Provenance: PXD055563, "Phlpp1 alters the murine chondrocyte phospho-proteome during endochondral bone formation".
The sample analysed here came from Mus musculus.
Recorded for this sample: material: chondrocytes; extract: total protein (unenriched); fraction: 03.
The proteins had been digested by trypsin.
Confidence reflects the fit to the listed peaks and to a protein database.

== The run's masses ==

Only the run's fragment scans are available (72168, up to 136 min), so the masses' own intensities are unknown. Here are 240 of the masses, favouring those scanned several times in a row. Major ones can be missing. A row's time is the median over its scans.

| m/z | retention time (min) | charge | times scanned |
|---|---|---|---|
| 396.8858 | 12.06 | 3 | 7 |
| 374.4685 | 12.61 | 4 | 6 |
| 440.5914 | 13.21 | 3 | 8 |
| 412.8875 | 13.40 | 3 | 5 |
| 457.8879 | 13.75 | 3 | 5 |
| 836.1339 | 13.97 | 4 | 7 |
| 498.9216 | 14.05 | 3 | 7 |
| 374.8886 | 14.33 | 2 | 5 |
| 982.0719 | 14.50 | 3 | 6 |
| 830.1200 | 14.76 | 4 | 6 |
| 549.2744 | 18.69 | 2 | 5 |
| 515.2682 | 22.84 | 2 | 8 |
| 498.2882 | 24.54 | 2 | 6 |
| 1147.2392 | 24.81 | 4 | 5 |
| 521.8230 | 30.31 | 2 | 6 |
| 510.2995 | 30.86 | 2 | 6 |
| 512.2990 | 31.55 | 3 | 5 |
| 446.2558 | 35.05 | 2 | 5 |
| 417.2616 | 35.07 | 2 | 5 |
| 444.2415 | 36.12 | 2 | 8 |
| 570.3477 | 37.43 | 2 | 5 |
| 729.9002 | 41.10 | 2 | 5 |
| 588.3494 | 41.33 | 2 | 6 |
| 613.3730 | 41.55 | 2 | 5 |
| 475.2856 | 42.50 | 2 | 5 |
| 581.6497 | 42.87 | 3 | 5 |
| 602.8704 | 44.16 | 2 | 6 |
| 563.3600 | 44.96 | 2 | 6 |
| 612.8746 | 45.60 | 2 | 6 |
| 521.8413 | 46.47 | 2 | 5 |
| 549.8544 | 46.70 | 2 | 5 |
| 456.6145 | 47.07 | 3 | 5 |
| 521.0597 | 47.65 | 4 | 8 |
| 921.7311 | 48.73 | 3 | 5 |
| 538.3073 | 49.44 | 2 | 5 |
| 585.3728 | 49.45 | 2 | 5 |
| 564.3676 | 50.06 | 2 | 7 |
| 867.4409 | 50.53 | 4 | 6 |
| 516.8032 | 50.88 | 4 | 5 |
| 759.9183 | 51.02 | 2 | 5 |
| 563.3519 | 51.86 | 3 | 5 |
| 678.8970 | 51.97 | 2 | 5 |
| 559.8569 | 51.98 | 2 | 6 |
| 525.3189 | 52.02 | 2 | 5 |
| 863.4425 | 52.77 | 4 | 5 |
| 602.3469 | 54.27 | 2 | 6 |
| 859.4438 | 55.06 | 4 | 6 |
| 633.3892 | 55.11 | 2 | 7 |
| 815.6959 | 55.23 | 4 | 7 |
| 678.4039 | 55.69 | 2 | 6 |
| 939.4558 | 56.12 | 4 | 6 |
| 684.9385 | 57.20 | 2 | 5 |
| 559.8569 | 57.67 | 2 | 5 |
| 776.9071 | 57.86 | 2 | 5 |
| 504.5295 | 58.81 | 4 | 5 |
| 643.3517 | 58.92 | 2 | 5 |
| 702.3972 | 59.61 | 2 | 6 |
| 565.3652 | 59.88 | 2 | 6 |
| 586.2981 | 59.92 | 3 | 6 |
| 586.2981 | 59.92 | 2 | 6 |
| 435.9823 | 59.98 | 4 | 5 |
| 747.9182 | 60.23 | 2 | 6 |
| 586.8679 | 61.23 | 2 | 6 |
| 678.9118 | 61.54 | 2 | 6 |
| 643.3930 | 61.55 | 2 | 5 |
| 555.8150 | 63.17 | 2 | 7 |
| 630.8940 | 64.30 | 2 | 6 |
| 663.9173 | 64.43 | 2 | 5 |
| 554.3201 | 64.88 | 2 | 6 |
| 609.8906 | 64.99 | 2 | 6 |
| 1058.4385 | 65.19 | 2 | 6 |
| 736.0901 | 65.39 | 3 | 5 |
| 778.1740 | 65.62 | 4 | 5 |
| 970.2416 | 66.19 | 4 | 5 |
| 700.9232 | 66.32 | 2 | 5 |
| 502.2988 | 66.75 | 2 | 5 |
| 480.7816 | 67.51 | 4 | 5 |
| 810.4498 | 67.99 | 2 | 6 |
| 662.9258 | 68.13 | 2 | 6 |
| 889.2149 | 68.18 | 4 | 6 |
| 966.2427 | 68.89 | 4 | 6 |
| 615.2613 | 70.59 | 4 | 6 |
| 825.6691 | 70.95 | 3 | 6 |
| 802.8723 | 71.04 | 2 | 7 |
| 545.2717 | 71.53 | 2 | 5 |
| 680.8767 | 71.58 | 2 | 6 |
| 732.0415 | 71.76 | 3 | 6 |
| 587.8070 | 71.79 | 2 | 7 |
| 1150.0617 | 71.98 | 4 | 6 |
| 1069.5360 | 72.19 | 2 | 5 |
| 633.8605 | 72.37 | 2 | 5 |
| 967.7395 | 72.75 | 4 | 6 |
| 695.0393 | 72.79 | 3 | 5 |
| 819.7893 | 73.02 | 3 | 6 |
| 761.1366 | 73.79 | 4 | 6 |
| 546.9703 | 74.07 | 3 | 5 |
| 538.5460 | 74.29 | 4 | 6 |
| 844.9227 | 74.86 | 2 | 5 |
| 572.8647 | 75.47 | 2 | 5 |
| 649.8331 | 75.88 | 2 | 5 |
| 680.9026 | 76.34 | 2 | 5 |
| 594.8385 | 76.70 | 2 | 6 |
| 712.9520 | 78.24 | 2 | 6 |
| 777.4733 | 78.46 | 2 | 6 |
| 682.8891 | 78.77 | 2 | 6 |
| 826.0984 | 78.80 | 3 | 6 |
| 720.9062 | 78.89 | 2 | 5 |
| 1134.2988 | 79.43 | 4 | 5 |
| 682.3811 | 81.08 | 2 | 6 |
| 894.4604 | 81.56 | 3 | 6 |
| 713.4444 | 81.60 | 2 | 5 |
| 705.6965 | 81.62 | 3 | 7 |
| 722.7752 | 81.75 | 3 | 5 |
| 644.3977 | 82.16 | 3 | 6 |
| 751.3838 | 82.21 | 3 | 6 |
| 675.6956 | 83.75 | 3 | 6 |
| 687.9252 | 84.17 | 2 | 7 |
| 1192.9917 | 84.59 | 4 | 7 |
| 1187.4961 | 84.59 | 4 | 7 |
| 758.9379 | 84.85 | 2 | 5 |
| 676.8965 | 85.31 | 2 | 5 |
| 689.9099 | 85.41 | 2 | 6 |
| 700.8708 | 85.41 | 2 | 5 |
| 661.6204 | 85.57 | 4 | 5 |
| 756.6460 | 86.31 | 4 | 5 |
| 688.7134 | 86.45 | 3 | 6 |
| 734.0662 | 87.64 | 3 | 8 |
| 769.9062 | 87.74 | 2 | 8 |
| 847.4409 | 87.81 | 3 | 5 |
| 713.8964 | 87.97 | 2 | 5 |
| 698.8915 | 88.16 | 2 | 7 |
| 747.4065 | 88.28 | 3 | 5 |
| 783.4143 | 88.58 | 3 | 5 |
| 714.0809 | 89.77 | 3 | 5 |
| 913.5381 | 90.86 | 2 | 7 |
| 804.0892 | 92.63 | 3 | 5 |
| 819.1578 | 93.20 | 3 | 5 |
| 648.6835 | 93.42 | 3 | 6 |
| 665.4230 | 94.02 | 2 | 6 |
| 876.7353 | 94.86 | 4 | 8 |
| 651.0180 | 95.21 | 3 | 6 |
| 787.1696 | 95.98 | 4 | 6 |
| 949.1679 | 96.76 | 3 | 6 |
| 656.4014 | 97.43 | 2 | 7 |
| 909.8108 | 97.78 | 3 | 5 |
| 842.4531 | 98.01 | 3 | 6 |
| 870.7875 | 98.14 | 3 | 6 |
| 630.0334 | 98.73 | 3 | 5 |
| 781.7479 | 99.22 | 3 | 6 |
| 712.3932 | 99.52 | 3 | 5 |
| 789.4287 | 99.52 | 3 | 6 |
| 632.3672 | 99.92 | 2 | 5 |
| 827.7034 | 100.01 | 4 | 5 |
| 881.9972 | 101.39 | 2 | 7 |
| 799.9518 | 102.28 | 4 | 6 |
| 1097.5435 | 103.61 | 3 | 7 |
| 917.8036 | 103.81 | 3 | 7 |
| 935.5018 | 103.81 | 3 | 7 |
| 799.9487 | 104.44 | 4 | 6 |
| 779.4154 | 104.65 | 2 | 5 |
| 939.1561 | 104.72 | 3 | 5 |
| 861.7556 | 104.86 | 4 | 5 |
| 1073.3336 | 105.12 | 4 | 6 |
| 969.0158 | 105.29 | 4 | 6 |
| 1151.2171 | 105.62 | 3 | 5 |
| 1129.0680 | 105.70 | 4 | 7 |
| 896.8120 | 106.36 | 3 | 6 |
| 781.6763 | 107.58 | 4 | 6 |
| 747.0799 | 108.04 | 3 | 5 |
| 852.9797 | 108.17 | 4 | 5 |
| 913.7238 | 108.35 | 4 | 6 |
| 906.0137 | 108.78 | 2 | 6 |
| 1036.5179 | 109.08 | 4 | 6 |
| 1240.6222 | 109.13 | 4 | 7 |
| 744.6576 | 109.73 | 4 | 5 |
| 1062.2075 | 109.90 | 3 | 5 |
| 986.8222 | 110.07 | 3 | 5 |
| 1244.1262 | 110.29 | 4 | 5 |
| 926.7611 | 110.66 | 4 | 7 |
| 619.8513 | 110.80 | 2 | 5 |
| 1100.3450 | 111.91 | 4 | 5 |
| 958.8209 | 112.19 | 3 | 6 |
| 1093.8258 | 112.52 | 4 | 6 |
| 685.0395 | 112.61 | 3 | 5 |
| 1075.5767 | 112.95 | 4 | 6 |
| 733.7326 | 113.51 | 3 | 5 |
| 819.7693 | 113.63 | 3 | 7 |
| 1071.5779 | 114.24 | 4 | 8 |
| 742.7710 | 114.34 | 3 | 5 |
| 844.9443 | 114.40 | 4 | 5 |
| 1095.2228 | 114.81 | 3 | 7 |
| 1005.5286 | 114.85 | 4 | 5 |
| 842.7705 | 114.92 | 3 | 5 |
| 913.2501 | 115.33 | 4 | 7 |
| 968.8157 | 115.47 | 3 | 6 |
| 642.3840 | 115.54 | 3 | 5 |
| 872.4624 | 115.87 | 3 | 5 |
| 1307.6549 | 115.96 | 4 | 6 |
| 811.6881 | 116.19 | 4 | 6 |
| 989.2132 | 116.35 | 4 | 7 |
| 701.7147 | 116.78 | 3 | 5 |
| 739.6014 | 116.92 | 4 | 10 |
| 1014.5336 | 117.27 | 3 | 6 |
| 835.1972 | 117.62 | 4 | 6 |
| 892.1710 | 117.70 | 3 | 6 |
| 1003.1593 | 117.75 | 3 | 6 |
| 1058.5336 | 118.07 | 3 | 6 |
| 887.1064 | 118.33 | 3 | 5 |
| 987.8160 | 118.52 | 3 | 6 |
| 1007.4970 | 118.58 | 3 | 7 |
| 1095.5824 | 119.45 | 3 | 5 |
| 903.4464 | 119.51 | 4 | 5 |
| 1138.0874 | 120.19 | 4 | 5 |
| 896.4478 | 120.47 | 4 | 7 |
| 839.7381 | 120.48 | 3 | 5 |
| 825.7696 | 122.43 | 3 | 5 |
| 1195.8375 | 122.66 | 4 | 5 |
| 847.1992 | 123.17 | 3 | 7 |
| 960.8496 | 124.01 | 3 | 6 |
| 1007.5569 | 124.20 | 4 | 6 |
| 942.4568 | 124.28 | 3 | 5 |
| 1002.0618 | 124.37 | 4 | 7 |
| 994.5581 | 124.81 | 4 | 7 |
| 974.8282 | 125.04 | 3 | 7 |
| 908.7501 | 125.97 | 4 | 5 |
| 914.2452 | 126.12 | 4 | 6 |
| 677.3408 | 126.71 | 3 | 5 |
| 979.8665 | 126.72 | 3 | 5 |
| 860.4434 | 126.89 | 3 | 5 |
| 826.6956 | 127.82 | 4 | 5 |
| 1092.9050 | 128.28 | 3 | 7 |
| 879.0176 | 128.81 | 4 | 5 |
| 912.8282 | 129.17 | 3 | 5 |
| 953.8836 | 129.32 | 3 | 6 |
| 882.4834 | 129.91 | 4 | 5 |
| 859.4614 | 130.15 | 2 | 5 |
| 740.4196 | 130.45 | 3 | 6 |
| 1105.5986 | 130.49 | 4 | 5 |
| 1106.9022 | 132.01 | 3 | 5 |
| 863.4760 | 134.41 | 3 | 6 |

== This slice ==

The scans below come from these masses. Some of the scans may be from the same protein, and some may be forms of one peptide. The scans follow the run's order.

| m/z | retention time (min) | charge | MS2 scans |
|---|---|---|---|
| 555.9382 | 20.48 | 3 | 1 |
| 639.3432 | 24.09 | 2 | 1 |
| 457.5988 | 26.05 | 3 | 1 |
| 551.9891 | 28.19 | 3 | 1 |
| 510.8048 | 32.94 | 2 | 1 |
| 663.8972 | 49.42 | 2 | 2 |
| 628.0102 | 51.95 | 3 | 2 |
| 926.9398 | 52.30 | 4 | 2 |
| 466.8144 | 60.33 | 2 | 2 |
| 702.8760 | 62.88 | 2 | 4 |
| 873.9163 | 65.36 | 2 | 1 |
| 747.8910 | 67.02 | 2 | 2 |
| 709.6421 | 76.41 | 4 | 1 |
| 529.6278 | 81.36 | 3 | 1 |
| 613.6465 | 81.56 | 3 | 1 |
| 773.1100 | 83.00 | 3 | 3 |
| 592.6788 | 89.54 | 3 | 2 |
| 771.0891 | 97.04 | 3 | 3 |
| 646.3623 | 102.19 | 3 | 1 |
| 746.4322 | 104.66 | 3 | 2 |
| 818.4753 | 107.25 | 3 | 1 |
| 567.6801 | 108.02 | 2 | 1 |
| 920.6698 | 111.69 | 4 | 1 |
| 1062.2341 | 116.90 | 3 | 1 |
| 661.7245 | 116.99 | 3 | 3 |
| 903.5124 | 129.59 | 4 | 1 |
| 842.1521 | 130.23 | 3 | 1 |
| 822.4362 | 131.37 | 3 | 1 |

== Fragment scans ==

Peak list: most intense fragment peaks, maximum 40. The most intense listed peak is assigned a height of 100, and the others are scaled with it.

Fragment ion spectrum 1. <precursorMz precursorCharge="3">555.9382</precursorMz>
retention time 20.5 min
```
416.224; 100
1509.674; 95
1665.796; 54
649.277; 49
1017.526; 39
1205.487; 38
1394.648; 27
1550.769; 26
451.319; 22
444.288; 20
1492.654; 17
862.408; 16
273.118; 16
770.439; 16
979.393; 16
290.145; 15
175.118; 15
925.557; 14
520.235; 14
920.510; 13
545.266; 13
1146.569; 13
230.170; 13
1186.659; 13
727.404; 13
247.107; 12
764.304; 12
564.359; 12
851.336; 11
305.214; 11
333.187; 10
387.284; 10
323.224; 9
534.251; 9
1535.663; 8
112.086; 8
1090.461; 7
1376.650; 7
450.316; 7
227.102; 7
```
Sequence: [TMTpro]-RPEGASN[Deamidated]ETERD
Match confidence: confident, 99%
From: Peroxisomal membrane protein PEX14 (Pex14, Q9R0A0)
Marked peaks:
y2: 290.145
y4: 520.235
y5: 649.277
y6: 764.304
y7: 851.336
y9: 979.393
y11: 1205.487
b7: 1017.526
b8: 1146.569
b10: 1376.650
y2-NH3: 273.118
b4-NH3: 727.404
precursor: 1665.796
imm R-NH3: 112.086
tag ion: 305.214

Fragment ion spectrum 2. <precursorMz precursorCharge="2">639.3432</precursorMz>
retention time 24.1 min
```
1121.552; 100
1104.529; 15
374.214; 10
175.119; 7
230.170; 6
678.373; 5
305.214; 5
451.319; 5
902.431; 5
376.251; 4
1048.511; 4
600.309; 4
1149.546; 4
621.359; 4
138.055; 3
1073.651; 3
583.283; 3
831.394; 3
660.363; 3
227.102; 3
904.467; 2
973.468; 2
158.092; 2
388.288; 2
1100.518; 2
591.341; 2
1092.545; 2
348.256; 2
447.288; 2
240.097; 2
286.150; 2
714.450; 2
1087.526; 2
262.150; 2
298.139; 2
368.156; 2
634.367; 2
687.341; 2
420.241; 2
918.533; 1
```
Sequence: [TMTpro]-AAGSSPEAGAR
Match confidence: confident, 99%
From: Disintegrin and metalloproteinase domain-containing protein 19 (Adam19, O35674)
Marked peaks:
y1: 175.119
y4: 374.214
y6: 600.309
y7: 687.341
y9: 831.394
y10: 902.431
b1: 376.251
b2: 447.288
b4: 591.341
b5: 678.373
b7: 904.467
y1-NH3: 158.092
y3-NH3: 286.150
y6-NH3: 583.283
b5-H2O: 660.363
a1: 348.256
PEA internal: 298.139
tag ion: 305.214

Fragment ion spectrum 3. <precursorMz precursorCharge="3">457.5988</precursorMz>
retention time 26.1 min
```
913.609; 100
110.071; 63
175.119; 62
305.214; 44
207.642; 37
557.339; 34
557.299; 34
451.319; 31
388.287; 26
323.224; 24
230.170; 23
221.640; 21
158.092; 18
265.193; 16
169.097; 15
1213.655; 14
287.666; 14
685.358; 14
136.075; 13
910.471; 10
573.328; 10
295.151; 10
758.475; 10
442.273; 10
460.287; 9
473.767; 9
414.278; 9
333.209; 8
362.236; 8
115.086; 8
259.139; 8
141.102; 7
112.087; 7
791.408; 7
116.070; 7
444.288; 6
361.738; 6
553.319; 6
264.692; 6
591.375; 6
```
Sequence: [TMTpro]-REVEQIHR
Match confidence: confident, 99%
From: U3 small nucleolar RNA-associated protein 14 homolog A (Utp14a, Q640M1)
Marked peaks:
y1: 175.119
y4: 553.319
y7: 910.471
b5(2+): 473.767
y1-NH3: 158.092
y2-NH3: 295.151
b2-NH3: 573.328
imm H: 110.071
imm R-NH3: 112.087
tag ion: 305.214

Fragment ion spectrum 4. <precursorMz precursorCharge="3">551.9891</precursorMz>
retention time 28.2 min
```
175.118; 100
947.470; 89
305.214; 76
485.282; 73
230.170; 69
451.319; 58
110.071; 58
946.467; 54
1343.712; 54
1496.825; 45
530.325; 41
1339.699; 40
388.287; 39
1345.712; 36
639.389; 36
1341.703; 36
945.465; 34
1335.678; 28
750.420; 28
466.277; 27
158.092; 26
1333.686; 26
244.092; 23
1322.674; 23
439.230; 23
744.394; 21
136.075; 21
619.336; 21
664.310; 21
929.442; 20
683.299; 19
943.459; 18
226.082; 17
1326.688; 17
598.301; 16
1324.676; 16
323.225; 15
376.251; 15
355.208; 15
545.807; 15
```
Sequence: [TMTpro]-GRNEVNQTK[TMTpro]
Match confidence: possible, 60%
Close rivals: [TMTpro]-AGSGRRAVSGLYR (unlikely, 15%); something unlisted (unlikely, 25%)
Another sequence also explains some of the peaks.
From: tRNA-specific adenosine deaminase 2 (Adat2, Q6P6J0), if the peptide is right
Marked peaks under the best match:
y1: 451.319
b4-NH3: 744.394
tag ion: 305.214

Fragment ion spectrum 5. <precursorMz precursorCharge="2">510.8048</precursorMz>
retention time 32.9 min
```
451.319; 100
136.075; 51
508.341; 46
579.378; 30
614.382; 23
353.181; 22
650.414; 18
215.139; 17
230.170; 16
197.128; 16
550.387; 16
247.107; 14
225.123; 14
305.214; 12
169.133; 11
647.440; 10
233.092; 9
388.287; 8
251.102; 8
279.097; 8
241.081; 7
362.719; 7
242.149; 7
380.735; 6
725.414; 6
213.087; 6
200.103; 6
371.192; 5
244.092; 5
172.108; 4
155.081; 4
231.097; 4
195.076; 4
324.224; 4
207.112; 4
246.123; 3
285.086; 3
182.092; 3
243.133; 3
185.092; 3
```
Sequence: ELQAAGK[TMTpro]
Match confidence: confident, 99%
From: Glucose-6-phosphate isomerase (Gpi, P06745)
Marked peaks:
y1: 451.319
y2: 508.341
y3: 579.378
y4: 650.414
b2: 243.133
b3: 371.192
b2-H2O: 225.123
b3-H2O: 353.181
a2: 215.139
QA-CO internal: 172.108
QA internal: 200.103
LQ internal: 242.149
tag ion: 305.214

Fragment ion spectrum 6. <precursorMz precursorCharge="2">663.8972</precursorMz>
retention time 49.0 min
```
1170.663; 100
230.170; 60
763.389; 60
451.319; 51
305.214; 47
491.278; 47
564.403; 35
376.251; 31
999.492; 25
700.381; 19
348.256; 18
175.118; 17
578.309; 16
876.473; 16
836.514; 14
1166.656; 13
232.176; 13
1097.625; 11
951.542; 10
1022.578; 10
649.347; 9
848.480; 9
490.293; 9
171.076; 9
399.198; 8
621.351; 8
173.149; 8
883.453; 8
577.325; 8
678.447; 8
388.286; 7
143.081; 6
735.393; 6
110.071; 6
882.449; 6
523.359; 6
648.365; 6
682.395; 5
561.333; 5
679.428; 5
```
Sequence: [TMTpro]-AN[Deamidated]SANLK[TMTpro]
Match confidence: confident, 99%
From: Glucose-6-phosphate isomerase (Gpi, P06745)
Marked peaks:
y1: 451.319
y2: 564.403
y3: 678.447
y5: 836.514
y6: 951.542
b1: 376.251
b2: 491.278
b3: 578.309
b4: 649.347
b5: 763.389
b6: 876.473
a1: 348.256
a4: 621.351
a5: 735.393
a6: 848.480
tag ion: 305.214

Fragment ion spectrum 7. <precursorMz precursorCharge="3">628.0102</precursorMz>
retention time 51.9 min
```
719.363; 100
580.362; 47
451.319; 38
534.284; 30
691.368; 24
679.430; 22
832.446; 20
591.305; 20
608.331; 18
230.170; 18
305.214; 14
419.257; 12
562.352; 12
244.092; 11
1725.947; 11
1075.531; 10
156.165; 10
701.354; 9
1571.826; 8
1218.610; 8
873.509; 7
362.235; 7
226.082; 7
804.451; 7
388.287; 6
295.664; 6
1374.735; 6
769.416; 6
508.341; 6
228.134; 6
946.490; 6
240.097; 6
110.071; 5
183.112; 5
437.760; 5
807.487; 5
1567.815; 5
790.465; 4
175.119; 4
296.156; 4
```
Sequence: [TMTpro]-GGDGQINEQVEK[TMTpro]
Match confidence: confident, 99%
From: Peroxisomal membrane protein PEX14 (Pex14, Q9R0A0)
Marked peaks:
y1: 451.319
y2: 580.362
y3: 679.430
y4: 807.487
b1: 362.235
b2: 419.257
b3: 534.284
b4: 591.305
b5: 719.363
b6: 832.446
b7: 946.490
b8: 1075.531
y2-H2O: 562.352
y4-NH3: 790.465
b5-H2O: 701.354
a5: 691.368
a6: 804.451
NE-H2O internal: 226.082
IN internal: 228.134
NE internal: 244.092
tag ion: 305.214

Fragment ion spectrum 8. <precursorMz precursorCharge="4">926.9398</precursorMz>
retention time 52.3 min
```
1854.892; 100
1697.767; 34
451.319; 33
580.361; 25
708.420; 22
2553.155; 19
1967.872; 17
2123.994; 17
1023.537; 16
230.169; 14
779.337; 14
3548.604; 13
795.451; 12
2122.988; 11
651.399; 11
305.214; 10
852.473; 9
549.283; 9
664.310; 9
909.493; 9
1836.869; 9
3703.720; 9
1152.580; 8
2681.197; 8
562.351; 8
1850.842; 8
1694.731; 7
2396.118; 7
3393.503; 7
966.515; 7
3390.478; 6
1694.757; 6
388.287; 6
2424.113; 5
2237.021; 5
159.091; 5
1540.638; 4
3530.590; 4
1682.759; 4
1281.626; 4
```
Sequence: [TMTpro]-EDDDNEK[TMTpro]REDPGDNWEEGGGGSGAEK[TMTpro]
Match confidence: confident, 99%
From: Protein CDV3 (Cdv3, Q4VAA2)
Marked peaks:
y1: 451.319
y2: 580.361
y3: 651.399
y4: 708.420
y5: 795.451
y6: 852.473
y7: 909.493
y8: 966.515
y9: 1023.537
y10: 1152.580
y11: 1281.626
y16: 1850.842
b2: 549.283
b3: 664.310
b4: 779.337
b10: 1854.892
b13: 2123.994
b15: 2424.113
b16: 2553.155
y2-H2O: 562.351
b10-H2O: 1836.869
a15: 2396.118
imm W: 159.091
tag ion: 305.214

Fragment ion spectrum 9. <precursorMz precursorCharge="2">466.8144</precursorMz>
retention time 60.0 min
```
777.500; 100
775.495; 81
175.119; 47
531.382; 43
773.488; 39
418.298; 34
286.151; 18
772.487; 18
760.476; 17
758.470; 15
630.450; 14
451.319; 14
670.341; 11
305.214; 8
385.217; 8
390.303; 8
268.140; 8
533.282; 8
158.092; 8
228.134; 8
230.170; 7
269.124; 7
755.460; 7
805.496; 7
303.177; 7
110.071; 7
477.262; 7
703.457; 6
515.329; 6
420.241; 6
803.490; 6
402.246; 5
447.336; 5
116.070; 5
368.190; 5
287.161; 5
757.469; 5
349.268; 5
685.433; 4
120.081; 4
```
Sequence: unassigned

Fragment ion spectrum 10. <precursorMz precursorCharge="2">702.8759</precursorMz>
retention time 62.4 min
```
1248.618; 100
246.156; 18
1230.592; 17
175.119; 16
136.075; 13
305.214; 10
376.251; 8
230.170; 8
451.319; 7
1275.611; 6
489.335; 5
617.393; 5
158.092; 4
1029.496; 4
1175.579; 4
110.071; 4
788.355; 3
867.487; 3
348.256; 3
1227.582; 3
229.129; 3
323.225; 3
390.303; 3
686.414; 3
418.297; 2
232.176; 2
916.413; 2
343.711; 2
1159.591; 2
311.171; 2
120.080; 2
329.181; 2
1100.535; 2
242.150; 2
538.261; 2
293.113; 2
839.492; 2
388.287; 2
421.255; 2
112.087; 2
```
Sequence: [TMTpro]-ALQSYYEAR
Match confidence: confident, 99%
From: U3 small nucleolar RNA-associated protein 14 homolog A (Utp14a, Q640M1) (or a close relative)
Marked peaks:
y1: 175.119
y2: 246.156
y4: 538.261
y6: 788.355
y7: 916.413
y8: 1029.496
b1: 376.251
b2: 489.335
b3: 617.393
b5: 867.487
b7: 1159.591
y1-NH3: 158.092
y2-NH3: 229.129
b4-H2O: 686.414
a1: 348.256
a5: 839.492
LQS-H2O internal: 311.171
LQS internal: 329.181
imm R-NH3: 112.087
imm Y: 136.075
tag ion: 305.214

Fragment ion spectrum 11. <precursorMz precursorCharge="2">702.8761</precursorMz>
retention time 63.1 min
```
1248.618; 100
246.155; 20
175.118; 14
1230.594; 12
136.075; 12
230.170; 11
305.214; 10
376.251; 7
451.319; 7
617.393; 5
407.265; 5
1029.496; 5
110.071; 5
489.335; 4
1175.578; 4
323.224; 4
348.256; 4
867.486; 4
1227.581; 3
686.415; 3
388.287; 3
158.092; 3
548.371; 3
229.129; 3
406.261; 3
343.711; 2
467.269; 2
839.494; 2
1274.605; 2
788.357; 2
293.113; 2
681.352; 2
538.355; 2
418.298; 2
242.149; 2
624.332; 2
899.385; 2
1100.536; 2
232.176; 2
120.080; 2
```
The same precursor as scan 10. The peaks in common include scan 10's b1, b2, b3, b5, y1, y2, y6 and y8.
Sequence: [TMTpro]-ALQSYYEAR
Match confidence: confident, 99%
From: U3 small nucleolar RNA-associated protein 14 homolog A (Utp14a, Q640M1) (or a close relative)
Marked peaks:
y1: 175.118
y2: 246.155
y6: 788.357
y8: 1029.496
b1: 376.251
b2: 489.335
b3: 617.393
b5: 867.486
y1-NH3: 158.092
y2-NH3: 229.129
y7-NH3: 899.385
b4-H2O: 686.415
a1: 348.256
a5: 839.494
imm Y: 136.075
tag ion: 305.214

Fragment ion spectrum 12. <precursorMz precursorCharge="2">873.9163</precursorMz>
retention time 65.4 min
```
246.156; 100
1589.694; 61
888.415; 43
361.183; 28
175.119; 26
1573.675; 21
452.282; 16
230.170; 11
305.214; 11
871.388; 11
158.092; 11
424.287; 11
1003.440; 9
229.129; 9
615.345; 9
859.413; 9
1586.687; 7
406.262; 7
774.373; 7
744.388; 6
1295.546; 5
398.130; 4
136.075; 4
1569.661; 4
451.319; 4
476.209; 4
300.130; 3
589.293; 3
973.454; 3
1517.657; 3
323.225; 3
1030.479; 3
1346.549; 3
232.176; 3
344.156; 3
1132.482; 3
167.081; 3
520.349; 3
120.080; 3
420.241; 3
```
Sequence: [TMTpro]-FYEDNGQLDDAR
Match confidence: confident, 99%
From: Pre-mRNA-splicing factor SYF1 (Xab2, Q9DCD2)
Marked peaks:
y1: 175.119
y2: 246.156
y3: 361.183
y4: 476.209
y5: 589.293
y7: 774.373
y8: 888.415
y9: 1003.440
y10: 1132.482
y11: 1295.546
b1: 452.282
b2: 615.345
b3: 744.388
b4: 859.413
b5: 973.454
b6: 1030.479
y1-NH3: 158.092
y2-NH3: 229.129
y3-NH3: 344.156
y8-NH3: 871.388
a1: 424.287
NGQ internal: 300.130
imm F: 120.080
imm Y: 136.075
tag ion: 305.214

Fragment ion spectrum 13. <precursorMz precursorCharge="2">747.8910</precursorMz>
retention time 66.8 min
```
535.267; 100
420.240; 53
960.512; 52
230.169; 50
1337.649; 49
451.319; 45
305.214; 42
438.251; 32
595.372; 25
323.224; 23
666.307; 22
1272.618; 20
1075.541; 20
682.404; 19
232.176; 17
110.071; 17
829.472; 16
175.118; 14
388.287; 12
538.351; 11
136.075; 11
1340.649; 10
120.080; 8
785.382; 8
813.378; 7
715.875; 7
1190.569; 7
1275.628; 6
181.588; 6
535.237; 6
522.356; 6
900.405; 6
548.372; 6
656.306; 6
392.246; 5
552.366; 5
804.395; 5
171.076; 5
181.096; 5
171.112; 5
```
Sequence: [TMTpro]-DN[Deamidated]MFSGSK[TMTpro]
Match confidence: confident, 99%
From: Glucose-6-phosphate isomerase (Gpi, P06745)
Marked peaks:
y1: 451.319
y2: 538.351
y3: 595.372
y4: 682.404
y5: 829.472
y6: 960.512
y7: 1075.541
b1: 420.240
b2: 535.267
b3: 666.307
b4: 813.378
b5: 900.405
a1: 392.246
a4: 785.382
imm F: 120.080
tag ion: 305.214

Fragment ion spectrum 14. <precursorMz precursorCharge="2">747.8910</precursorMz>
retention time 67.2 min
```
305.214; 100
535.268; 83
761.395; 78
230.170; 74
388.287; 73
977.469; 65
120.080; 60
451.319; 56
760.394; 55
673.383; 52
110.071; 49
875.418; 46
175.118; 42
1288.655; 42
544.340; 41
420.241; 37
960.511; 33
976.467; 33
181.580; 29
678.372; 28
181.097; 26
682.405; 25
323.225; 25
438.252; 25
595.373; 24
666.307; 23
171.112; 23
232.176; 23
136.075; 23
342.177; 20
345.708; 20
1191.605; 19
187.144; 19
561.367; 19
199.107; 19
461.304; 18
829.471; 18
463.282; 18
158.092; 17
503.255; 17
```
The same precursor as scan 13 and at about the same time. The peaks in common include scan 13's b1, b2, b3, y1, y3, y4, y5 and y6.
Sequence: [TMTpro]-DN[Deamidated]MFSGSK[TMTpro]
Match confidence: confident, 99%
From: Glucose-6-phosphate isomerase (Gpi, P06745)
Marked peaks:
y1: 451.319
y3: 595.373
y4: 682.405
y5: 829.471
y6: 960.511
b1: 420.241
b2: 535.268
b3: 666.307
imm F: 120.080
tag ion: 305.214

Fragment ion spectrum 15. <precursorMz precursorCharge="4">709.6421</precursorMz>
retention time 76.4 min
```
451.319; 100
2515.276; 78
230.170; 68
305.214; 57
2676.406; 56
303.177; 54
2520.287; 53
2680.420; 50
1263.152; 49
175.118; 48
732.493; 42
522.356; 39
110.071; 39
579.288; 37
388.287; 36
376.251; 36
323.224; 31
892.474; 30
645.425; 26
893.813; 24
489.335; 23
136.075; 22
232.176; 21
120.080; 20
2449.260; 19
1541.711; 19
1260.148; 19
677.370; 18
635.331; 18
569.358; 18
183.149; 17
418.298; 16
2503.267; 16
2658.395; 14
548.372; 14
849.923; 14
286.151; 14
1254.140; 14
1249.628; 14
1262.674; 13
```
Sequence: [TMTpro]-AITK[TMTpro]DENEWK[TMTpro]EFEQR
Match confidence: probable, 90%
From: Protein CDV3 (Cdv3, Q4VAA2)
Marked peaks:
y1: 175.118
y2: 303.177
y4: 579.288
y10(2+): 849.923
b1: 376.251
b2: 489.335
b5(2+): 569.358
y2-NH3: 286.151
imm F: 120.080
tag ion: 305.214

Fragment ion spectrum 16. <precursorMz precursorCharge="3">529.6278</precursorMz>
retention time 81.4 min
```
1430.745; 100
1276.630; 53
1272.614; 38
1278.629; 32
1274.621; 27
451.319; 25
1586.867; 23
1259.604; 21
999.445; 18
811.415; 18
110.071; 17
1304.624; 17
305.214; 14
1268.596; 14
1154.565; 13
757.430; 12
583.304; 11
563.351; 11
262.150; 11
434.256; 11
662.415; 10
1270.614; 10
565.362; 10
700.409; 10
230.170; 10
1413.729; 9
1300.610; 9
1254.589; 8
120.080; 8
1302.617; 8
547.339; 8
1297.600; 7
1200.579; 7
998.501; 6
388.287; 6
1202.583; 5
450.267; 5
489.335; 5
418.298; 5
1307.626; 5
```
Sequence: [TMTpro]-ELQEFYK[TMTpro] + a sodium ion in place of a proton (+21.982 Da) (site open)
Match confidence: unlikely, 30%
Close rivals: something unlisted (likely, 70%)
From: CD9 antigen (Cd9, P40240), if the peptide is right
Marked peaks:
y1: 451.319
b1: 434.256
b2: 547.339
precursor: 1586.867
imm F: 120.080
tag ion: 305.214

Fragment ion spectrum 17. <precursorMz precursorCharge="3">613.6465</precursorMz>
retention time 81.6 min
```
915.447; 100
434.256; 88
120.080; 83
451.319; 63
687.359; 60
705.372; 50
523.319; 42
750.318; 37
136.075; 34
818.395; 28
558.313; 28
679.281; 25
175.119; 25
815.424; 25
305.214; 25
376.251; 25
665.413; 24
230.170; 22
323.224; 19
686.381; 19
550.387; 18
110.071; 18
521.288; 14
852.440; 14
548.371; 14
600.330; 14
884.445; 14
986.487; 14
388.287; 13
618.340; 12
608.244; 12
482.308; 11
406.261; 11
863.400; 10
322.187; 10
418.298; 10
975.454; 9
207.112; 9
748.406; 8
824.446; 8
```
Sequence: [TMTpro]-EPSSFAPMEHVFR via the M+1 peak
Match confidence: confident, 99%
From: U3 small nucleolar RNA-associated protein 14 homolog A (Utp14a, Q640M1)
Marked peaks:
y1: 175.119
y2: 322.187
y4: 558.313
y5: 687.359
y6: 818.395
y7: 915.447
y8: 986.487
b1: 434.256
b3: 618.340
b4: 705.372
b5: 852.440
b3-H2O: 600.330
a1: 406.261
a5: 824.446
imm H: 110.071
imm F: 120.080
tag ion: 305.214

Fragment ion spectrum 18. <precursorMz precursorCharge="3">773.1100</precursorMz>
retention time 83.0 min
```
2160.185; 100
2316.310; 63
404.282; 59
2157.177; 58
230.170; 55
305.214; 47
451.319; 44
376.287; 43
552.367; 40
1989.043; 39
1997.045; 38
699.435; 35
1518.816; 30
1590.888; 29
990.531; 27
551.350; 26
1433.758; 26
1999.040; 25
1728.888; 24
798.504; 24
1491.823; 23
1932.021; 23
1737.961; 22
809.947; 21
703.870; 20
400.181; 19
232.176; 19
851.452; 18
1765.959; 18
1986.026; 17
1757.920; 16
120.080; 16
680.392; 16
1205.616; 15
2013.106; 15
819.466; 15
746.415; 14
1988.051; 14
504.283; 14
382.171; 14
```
Sequence: [TMTpro]-VFEGNRPTNSIVFTK[TMTpro]
Match confidence: confident, 99%
From: Glucose-6-phosphate isomerase (Gpi, P06745)
Marked peaks:
y1: 451.319
y2: 552.367
y3: 699.435
y4: 798.504
y12(2+): 819.466
b1: 404.282
b2: 551.350
b3: 680.392
b5: 851.452
b6(2+): 504.283
b10(2+): 703.870
b12(2+): 809.947
b13: 1765.959
b6-NH3: 990.531
a1: 376.287
a13: 1737.961
PTNS internal: 400.181
imm F: 120.080
tag ion: 305.214

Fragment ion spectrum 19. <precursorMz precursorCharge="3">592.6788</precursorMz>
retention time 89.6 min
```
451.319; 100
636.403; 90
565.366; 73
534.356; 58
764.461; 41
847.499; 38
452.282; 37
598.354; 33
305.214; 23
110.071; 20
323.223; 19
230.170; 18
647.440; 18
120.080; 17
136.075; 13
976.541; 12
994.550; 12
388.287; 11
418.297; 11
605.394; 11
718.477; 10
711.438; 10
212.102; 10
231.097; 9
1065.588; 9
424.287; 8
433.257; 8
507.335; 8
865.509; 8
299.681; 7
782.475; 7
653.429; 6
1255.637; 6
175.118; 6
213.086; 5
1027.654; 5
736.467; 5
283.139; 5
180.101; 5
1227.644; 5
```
Sequence: [TMTpro]-FLAQTEALM[Oxidation]K[TMTpro]
Match confidence: confident, 99%
From: Glucose-6-phosphate isomerase (Gpi, P06745)
Marked peaks:
y1: 451.319
y2: 598.354
y2(2+): 299.681
y3: 711.438
y4: 782.475
b1: 452.282
b2: 565.366
b3: 636.403
b4: 764.461
b5: 865.509
b6: 994.550
b7: 1065.588
y2-CH4SO: 534.356
y3-CH4SO: 647.440
y4-CH4SO: 718.477
b5-H2O: 847.499
b6-H2O: 976.541
a1: 424.287
a4: 736.467
TE-H2O internal: 213.086
TE internal: 231.097
imm F: 120.080
tag ion: 305.214

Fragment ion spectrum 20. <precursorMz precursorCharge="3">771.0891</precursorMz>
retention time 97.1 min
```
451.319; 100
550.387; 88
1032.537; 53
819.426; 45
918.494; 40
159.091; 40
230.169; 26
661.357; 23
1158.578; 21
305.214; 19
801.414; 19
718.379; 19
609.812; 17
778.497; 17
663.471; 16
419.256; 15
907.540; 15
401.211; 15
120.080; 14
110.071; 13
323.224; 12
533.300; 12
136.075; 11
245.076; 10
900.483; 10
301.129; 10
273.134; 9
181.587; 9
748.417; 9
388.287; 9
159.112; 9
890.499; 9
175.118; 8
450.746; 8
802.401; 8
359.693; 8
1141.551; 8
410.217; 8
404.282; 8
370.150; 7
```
Sequence: [TMTpro]-NNQGTVNWSVEDIVK[TMTpro]
Match confidence: confident, 99%
From: Importin subunit alpha-1 (Kpna2, P52293)
Marked peaks:
y1: 451.319
y2: 550.387
y3: 663.471
y4: 778.497
y5: 907.540
b1: 419.256
b2: 533.300
b3: 661.357
b4: 718.379
b5: 819.426
b6: 918.494
b7: 1032.537
b5-H2O: 801.414
b5-NH3: 802.401
b6-H2O: 900.483
a6: 890.499
ED internal: 245.076
NW-CO internal: 273.134
NW internal: 301.129
imm W: 159.091
tag ion: 305.214

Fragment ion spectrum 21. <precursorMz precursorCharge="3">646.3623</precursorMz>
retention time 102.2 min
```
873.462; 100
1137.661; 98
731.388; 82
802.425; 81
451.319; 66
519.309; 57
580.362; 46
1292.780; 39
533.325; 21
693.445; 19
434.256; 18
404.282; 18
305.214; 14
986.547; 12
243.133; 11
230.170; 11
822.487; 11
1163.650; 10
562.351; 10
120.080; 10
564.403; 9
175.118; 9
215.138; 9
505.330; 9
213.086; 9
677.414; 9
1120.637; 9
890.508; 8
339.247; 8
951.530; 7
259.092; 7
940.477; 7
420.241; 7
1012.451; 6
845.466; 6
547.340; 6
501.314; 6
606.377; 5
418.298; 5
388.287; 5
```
Sequence: [TMTpro]-VDPDAALEELEK[TMTpro]
Match confidence: confident, 99%
From: U3 small nucleolar RNA-associated protein 14 homolog A (Utp14a, Q640M1)
Marked peaks:
y1: 451.319
y2: 580.362
y3: 693.445
y4: 822.487
y5: 951.530
b1: 404.282
b2: 519.309
b4: 731.388
b5: 802.425
b6: 873.462
b7: 986.547
y2-H2O: 562.351
a6: 845.466
DP internal: 213.086
LE-CO internal: 215.138
LE internal: 243.133
EE internal: 259.092
tag ion: 305.214

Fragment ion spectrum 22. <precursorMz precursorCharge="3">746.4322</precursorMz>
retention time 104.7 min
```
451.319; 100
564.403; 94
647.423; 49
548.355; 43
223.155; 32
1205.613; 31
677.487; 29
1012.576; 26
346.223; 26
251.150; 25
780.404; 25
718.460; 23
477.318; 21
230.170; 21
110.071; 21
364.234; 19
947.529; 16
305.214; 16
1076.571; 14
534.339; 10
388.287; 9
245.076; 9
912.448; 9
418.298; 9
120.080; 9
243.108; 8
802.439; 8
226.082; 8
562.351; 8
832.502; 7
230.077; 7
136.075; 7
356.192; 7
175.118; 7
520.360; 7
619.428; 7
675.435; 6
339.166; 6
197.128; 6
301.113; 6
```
Sequence: HILLAVANDEELNQLLK[TMTpro]
Match confidence: confident, 99%
From: Core histone macro-H2A.1 (Macroh2a1, Q9QZQ8) (or a close relative)
Marked peaks:
y1: 451.319
y2: 564.403
y3: 677.487
b2: 251.150
b3: 364.234
b4: 477.318
b5: 548.355
b6: 647.423
b7: 718.460
b8: 832.502
b9: 947.529
b10: 1076.571
b11: 1205.613
b3-H2O: 346.223
a2: 223.155
a5: 520.360
a6: 619.428
ND internal: 230.077
NQ internal: 243.108
DE internal: 245.076
AND internal: 301.113
LNQ internal: 356.192
imm H: 110.071
tag ion: 305.214

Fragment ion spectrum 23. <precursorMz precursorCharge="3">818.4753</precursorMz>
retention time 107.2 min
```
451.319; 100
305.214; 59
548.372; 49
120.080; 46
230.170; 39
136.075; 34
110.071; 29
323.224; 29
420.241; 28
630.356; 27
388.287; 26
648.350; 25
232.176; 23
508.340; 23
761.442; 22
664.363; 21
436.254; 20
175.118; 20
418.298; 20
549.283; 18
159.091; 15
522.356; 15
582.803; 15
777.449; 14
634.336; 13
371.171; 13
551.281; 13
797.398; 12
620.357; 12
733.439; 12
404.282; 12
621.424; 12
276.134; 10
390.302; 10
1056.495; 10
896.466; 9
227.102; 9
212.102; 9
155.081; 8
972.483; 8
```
Sequence: [TMTpro]-DEVIK[TMTpro]ELQEFYK[TMTpro]
Match confidence: probable, 90%
From: CD9 antigen (Cd9, P40240)
Marked peaks:
y1: 451.319
b1: 420.241
b2: 549.283
b3: 648.350
b4: 761.442
a3: 620.357
a4: 733.439
imm F: 120.080
imm Y: 136.075
tag ion: 305.214

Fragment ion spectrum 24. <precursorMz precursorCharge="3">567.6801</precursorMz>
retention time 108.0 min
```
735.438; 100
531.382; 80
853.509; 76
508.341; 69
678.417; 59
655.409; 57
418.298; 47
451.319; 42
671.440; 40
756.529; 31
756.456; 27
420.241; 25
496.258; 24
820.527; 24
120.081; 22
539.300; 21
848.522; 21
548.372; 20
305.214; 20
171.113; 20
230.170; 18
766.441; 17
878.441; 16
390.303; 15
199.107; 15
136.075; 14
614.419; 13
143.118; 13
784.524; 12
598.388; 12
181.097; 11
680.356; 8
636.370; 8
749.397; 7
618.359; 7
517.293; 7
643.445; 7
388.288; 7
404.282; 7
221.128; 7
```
Sequence: [TMTpro]-LLM[Oxidation]GIPTFGK[TMTpro]
Match confidence: confident, 99%
From: Chitinase-3-like protein 1 (Chi3l1, Q61362)
Marked peaks:
y1: 451.319
y2: 508.341
y3: 655.409
y4: 756.456
y5: 853.509
b1: 418.298
b2: 531.382
b3: 678.417
b4: 735.438
b5: 848.522
b3-CH4SO: 614.419
b4-CH4SO: 671.440
b5-CH4SO: 784.524
a1: 390.303
a5: 820.527
GI-CO internal: 143.118
GI internal: 171.113
PT-H2O internal: 181.097
PT internal: 199.107
imm F: 120.081
tag ion: 305.214

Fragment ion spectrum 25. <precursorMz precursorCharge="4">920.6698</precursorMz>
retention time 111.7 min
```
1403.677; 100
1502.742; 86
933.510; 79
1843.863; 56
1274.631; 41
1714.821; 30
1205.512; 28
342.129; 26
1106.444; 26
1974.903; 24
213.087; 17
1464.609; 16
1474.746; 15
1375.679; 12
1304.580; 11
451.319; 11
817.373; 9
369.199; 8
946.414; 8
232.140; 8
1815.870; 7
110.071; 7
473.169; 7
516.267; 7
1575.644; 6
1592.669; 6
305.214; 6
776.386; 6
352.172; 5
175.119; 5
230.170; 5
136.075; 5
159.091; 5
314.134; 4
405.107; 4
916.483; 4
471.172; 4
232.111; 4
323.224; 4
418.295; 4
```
Sequence: [TMTpro]-RPYPDPEDEVPDEMIQC[Carbamidomethyl]VVC[Carbamidomethyl]EDWFHGR
Match confidence: confident, 99%
From: Putative E3 ubiquitin-protein ligase UBR7 (Ubr7, Q8BU04)
Marked peaks:
y1: 175.119
y2: 232.140
y3: 369.199
y4: 516.267
y6: 817.373
y7: 946.414
y8: 1106.444
y9: 1205.512
y10: 1304.580
y11: 1464.609
y12: 1592.669
b5: 933.510
b8: 1274.631
b9: 1403.677
b10: 1502.742
b12: 1714.821
b13: 1843.863
b14: 1974.903
y3-NH3: 352.172
y12-NH3: 1575.644
b5-NH3: 916.483
a9: 1375.679
a10: 1474.746
a13: 1815.870
PD internal: 213.087
DPE internal: 342.129
C[Carbamidomethyl]ED internal: 405.107
PEDE internal: 471.172
PDEM internal: 473.169
imm H: 110.071
imm Y: 136.075
imm W: 159.091
tag ion: 305.214

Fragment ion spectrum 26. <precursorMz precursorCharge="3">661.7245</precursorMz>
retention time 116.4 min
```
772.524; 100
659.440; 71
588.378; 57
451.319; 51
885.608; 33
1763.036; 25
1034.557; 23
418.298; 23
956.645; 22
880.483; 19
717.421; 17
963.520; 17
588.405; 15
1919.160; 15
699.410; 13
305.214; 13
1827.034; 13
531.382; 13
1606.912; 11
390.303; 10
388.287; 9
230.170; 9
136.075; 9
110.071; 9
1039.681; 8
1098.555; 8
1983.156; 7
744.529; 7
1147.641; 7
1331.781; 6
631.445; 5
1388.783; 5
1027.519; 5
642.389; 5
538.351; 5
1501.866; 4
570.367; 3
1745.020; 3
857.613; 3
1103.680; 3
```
Sequence: [TMTpro]-ILGALIAM[Oxidation]YEHK[TMTpro]
Match confidence: confident, 99%
From: Glucose-6-phosphate isomerase (Gpi, P06745)
Marked peaks:
y1: 451.319
y2: 588.378
y3: 717.421
y4: 880.483
y5: 1027.519
y6: 1098.555
b1: 418.298
b2: 531.382
b3: 588.405
b4: 659.440
b5: 772.524
b6: 885.608
b7: 956.645
b8: 1103.680
y2-H2O: 570.367
y3-H2O: 699.410
y5-CH4SO: 963.520
y6-CH4SO: 1034.557
y7-CH4SO: 1147.641
y10-CH4SO: 1388.783
y11-CH4SO: 1501.866
b8-CH4SO: 1039.681
b10-CH4SO: 1331.781
a1: 390.303
a4: 631.445
a5: 744.529
a6: 857.613
precursor: 1983.156
imm H: 110.071
imm Y: 136.075
tag ion: 305.214

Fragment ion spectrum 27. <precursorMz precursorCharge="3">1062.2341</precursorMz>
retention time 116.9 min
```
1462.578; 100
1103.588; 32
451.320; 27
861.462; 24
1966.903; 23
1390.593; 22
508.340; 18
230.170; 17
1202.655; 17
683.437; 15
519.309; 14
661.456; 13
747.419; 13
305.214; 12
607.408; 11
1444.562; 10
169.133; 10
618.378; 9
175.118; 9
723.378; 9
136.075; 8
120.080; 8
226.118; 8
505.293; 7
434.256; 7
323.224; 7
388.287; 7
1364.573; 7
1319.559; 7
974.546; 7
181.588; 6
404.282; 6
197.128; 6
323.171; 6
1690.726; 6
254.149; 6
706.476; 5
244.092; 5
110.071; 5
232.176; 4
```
Sequence: [TMTpro]-EALENIEVPVGC[Carbamidomethyl]LMVYNNEVVGK[TMTpro]
Match confidence: confident, 99%
From: tRNA-specific adenosine deaminase 2 (Adat2, Q6P6J0)
Marked peaks:
y1: 451.320
y2: 508.340
y3: 607.408
y4: 706.476
b1: 434.256
b2: 505.293
b3: 618.378
b4: 747.419
b5: 861.462
b6: 974.546
b7: 1103.588
b8: 1202.655
PVG internal: 254.149
imm Y: 136.075
tag ion: 305.214

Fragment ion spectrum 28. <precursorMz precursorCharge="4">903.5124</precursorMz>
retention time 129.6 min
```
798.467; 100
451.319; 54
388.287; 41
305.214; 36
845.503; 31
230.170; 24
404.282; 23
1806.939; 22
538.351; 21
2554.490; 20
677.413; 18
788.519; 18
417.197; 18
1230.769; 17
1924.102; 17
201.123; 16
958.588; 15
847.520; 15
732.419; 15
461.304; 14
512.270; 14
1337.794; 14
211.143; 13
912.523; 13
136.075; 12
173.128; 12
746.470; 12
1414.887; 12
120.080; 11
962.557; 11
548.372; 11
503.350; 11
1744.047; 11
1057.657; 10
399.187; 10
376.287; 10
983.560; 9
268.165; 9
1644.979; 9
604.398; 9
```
Sequence: SITDIINIGIGGSDLGPLMVTEALK[TMTpro]PYSK[TMTpro]
Match confidence: probable, 90%
From: Glucose-6-phosphate isomerase (Gpi, P06745)
Marked peaks:
y1: 451.319
y2: 538.351
y4: 798.467
y5: 1230.769
y7: 1414.887
y9: 1644.979
y10: 1744.047
b2: 201.123
b4: 417.197
b4-H2O: 399.187
b5-H2O: 512.270
a2: 173.128
PL internal: 211.143
LGP internal: 268.165
EALK[TMTpro] internal: 746.470
imm Y: 136.075
tag ion: 305.214

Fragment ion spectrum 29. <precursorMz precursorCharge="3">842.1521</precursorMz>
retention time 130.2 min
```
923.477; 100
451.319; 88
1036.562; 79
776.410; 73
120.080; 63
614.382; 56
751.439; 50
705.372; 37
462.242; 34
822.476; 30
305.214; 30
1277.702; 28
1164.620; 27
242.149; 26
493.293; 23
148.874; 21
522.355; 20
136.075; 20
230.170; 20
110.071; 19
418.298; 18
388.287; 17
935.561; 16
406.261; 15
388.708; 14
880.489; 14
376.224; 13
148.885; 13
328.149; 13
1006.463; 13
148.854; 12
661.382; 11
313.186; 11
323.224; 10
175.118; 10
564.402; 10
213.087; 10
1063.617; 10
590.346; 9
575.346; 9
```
Sequence: [TMTpro]-TSPDAFIQLALQLAHYK[TMTpro]
Match confidence: confident, 99%
From: Carnitine O-palmitoyltransferase 1, liver isoform (Cpt1a, P97742)
Marked peaks:
y1: 451.319
y2: 614.382
y3: 751.439
y3(2+): 376.224
y4: 822.476
y5: 935.561
y6: 1063.617
b1: 406.261
b2: 493.293
b3: 590.346
b4: 705.372
b5: 776.410
b6: 923.477
b7: 1036.562
b8: 1164.620
b9: 1277.702
PD internal: 213.087
IQ internal: 242.149
QLA internal: 313.186
imm H: 110.071
imm F: 120.080
imm Y: 136.075
tag ion: 305.214

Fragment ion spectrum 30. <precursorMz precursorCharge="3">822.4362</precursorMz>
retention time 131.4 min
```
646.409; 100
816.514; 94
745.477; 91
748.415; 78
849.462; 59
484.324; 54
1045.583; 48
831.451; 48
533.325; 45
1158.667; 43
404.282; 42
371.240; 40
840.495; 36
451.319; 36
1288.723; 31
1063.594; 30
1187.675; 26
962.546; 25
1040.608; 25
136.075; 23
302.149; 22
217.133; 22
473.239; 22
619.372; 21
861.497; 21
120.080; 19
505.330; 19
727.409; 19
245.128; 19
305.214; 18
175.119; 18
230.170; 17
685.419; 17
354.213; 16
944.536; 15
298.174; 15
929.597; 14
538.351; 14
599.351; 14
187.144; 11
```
Sequence: no peptide assigned
Seems to contain ions of: [TMTpro]-VTNETLTLTFTVLQDIPVR, charge 3, m/z 822.14; its peaks: y1 175.119, y3 371.240, y4 484.324, b2 505.330, y5 599.351, b3 619.372, y6 727.409, b4 748.415, y7 840.495, b5 849.462, b6 962.546, y9 1040.608, b7 1063.594, y10 1187.675, y11 1288.723

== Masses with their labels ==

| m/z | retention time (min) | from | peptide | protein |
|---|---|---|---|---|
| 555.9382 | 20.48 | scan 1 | [TMTpro]-RPEGASN[Deamidated]ETERD | Pex14 |
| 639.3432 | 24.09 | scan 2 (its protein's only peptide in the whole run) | [TMTpro]-AAGSSPEAGAR | Adam19 (rests on one peptide) |
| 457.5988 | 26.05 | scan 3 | [TMTpro]-REVEQIHR | Utp14a |
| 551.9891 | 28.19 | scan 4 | [TMTpro]-GRNEVNQTK[TMTpro] (uncertain) | Adat2, if the peptide is right |
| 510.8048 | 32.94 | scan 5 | ELQAAGK[TMTpro] | Gpi |
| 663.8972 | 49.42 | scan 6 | [TMTpro]-AN[Deamidated]SANLK[TMTpro] | Gpi |
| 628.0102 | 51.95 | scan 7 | [TMTpro]-GGDGQINEQVEK[TMTpro] | Pex14 |
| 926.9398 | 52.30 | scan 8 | [TMTpro]-EDDDNEK[TMTpro]REDPGDNWEEGGGGSGAEK[TMTpro] | Cdv3 |
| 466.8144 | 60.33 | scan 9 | unknown | - |
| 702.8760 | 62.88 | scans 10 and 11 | [TMTpro]-ALQSYYEAR | Utp14a (or a close relative) |
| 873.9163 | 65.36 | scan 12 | [TMTpro]-FYEDNGQLDDAR | Xab2 |
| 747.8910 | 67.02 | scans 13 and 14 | [TMTpro]-DN[Deamidated]MFSGSK[TMTpro] | Gpi |
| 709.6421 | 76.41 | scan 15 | [TMTpro]-AITK[TMTpro]DENEWK[TMTpro]EFEQR | Cdv3 |
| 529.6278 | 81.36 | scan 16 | [TMTpro]-ELQEFYK[TMTpro], carrying a sodium ion in place of a proton (+21.982 Da) at an undetermined site (only a guess) | Cd9, if the peptide is right |
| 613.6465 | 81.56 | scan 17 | [TMTpro]-EPSSFAPMEHVFR via the M+1 peak | Utp14a |
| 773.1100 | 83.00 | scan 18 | [TMTpro]-VFEGNRPTNSIVFTK[TMTpro] | Gpi |
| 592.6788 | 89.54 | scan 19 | [TMTpro]-FLAQTEALM[Oxidation]K[TMTpro] | Gpi |
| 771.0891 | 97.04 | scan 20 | [TMTpro]-NNQGTVNWSVEDIVK[TMTpro] | Kpna2 |
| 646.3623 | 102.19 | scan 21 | [TMTpro]-VDPDAALEELEK[TMTpro] | Utp14a |
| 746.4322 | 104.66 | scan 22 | HILLAVANDEELNQLLK[TMTpro] | Macroh2a1 (or a close relative) |
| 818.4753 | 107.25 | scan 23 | [TMTpro]-DEVIK[TMTpro]ELQEFYK[TMTpro] | Cd9 |
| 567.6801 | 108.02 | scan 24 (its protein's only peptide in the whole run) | [TMTpro]-LLM[Oxidation]GIPTFGK[TMTpro] | Chi3l1 (rests on one peptide) |
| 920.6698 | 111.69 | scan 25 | [TMTpro]-RPYPDPEDEVPDEMIQC[Carbamidomethyl]VVC[Carbamidomethyl]EDWFHGR | Ubr7 |
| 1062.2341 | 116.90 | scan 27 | [TMTpro]-EALENIEVPVGC[Carbamidomethyl]LMVYNNEVVGK[TMTpro] | Adat2 |
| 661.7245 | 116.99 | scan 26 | [TMTpro]-ILGALIAM[Oxidation]YEHK[TMTpro] | Gpi |
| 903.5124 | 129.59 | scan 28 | SITDIINIGIGGSDLGPLMVTEALK[TMTpro]PYSK[TMTpro] | Gpi |
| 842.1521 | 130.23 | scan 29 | [TMTpro]-TSPDAFIQLALQLAHYK[TMTpro] | Cpt1a |
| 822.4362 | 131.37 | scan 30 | unknown | - |

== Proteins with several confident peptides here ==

- Scans 1 and 7: 2 peptides of Peroxisomal membrane protein PEX14 (Pex14, Q9R0A0). These scans cover residues 351-362 and 365-376 of its 376 residues.
- Scans 3, 10, 11, 17 and 21: 4 peptides of U3 small nucleolar RNA-associated protein 14 homolog A (Utp14a, Q640M1). These scans cover residues 123-130, 164-176, 232-240 and 274-285 of its 767 residues. 1 of the peptides could also come from a close relative.
- Scans 5, 6, 13, 14, 18, 19, 26 and 28: 7 peptides of Glucose-6-phosphate isomerase (Gpi, P06745). These scans cover residues 19-25, 82-89, 148-176, 429-438, 448-454, 467-481 and 486-497 of its 558 residues.
- Scans 8 and 15: 2 peptides of Protein CDV3 (Cdv3, Q4VAA2). These scans cover residues 102-116 and 134-159 of its 281 residues.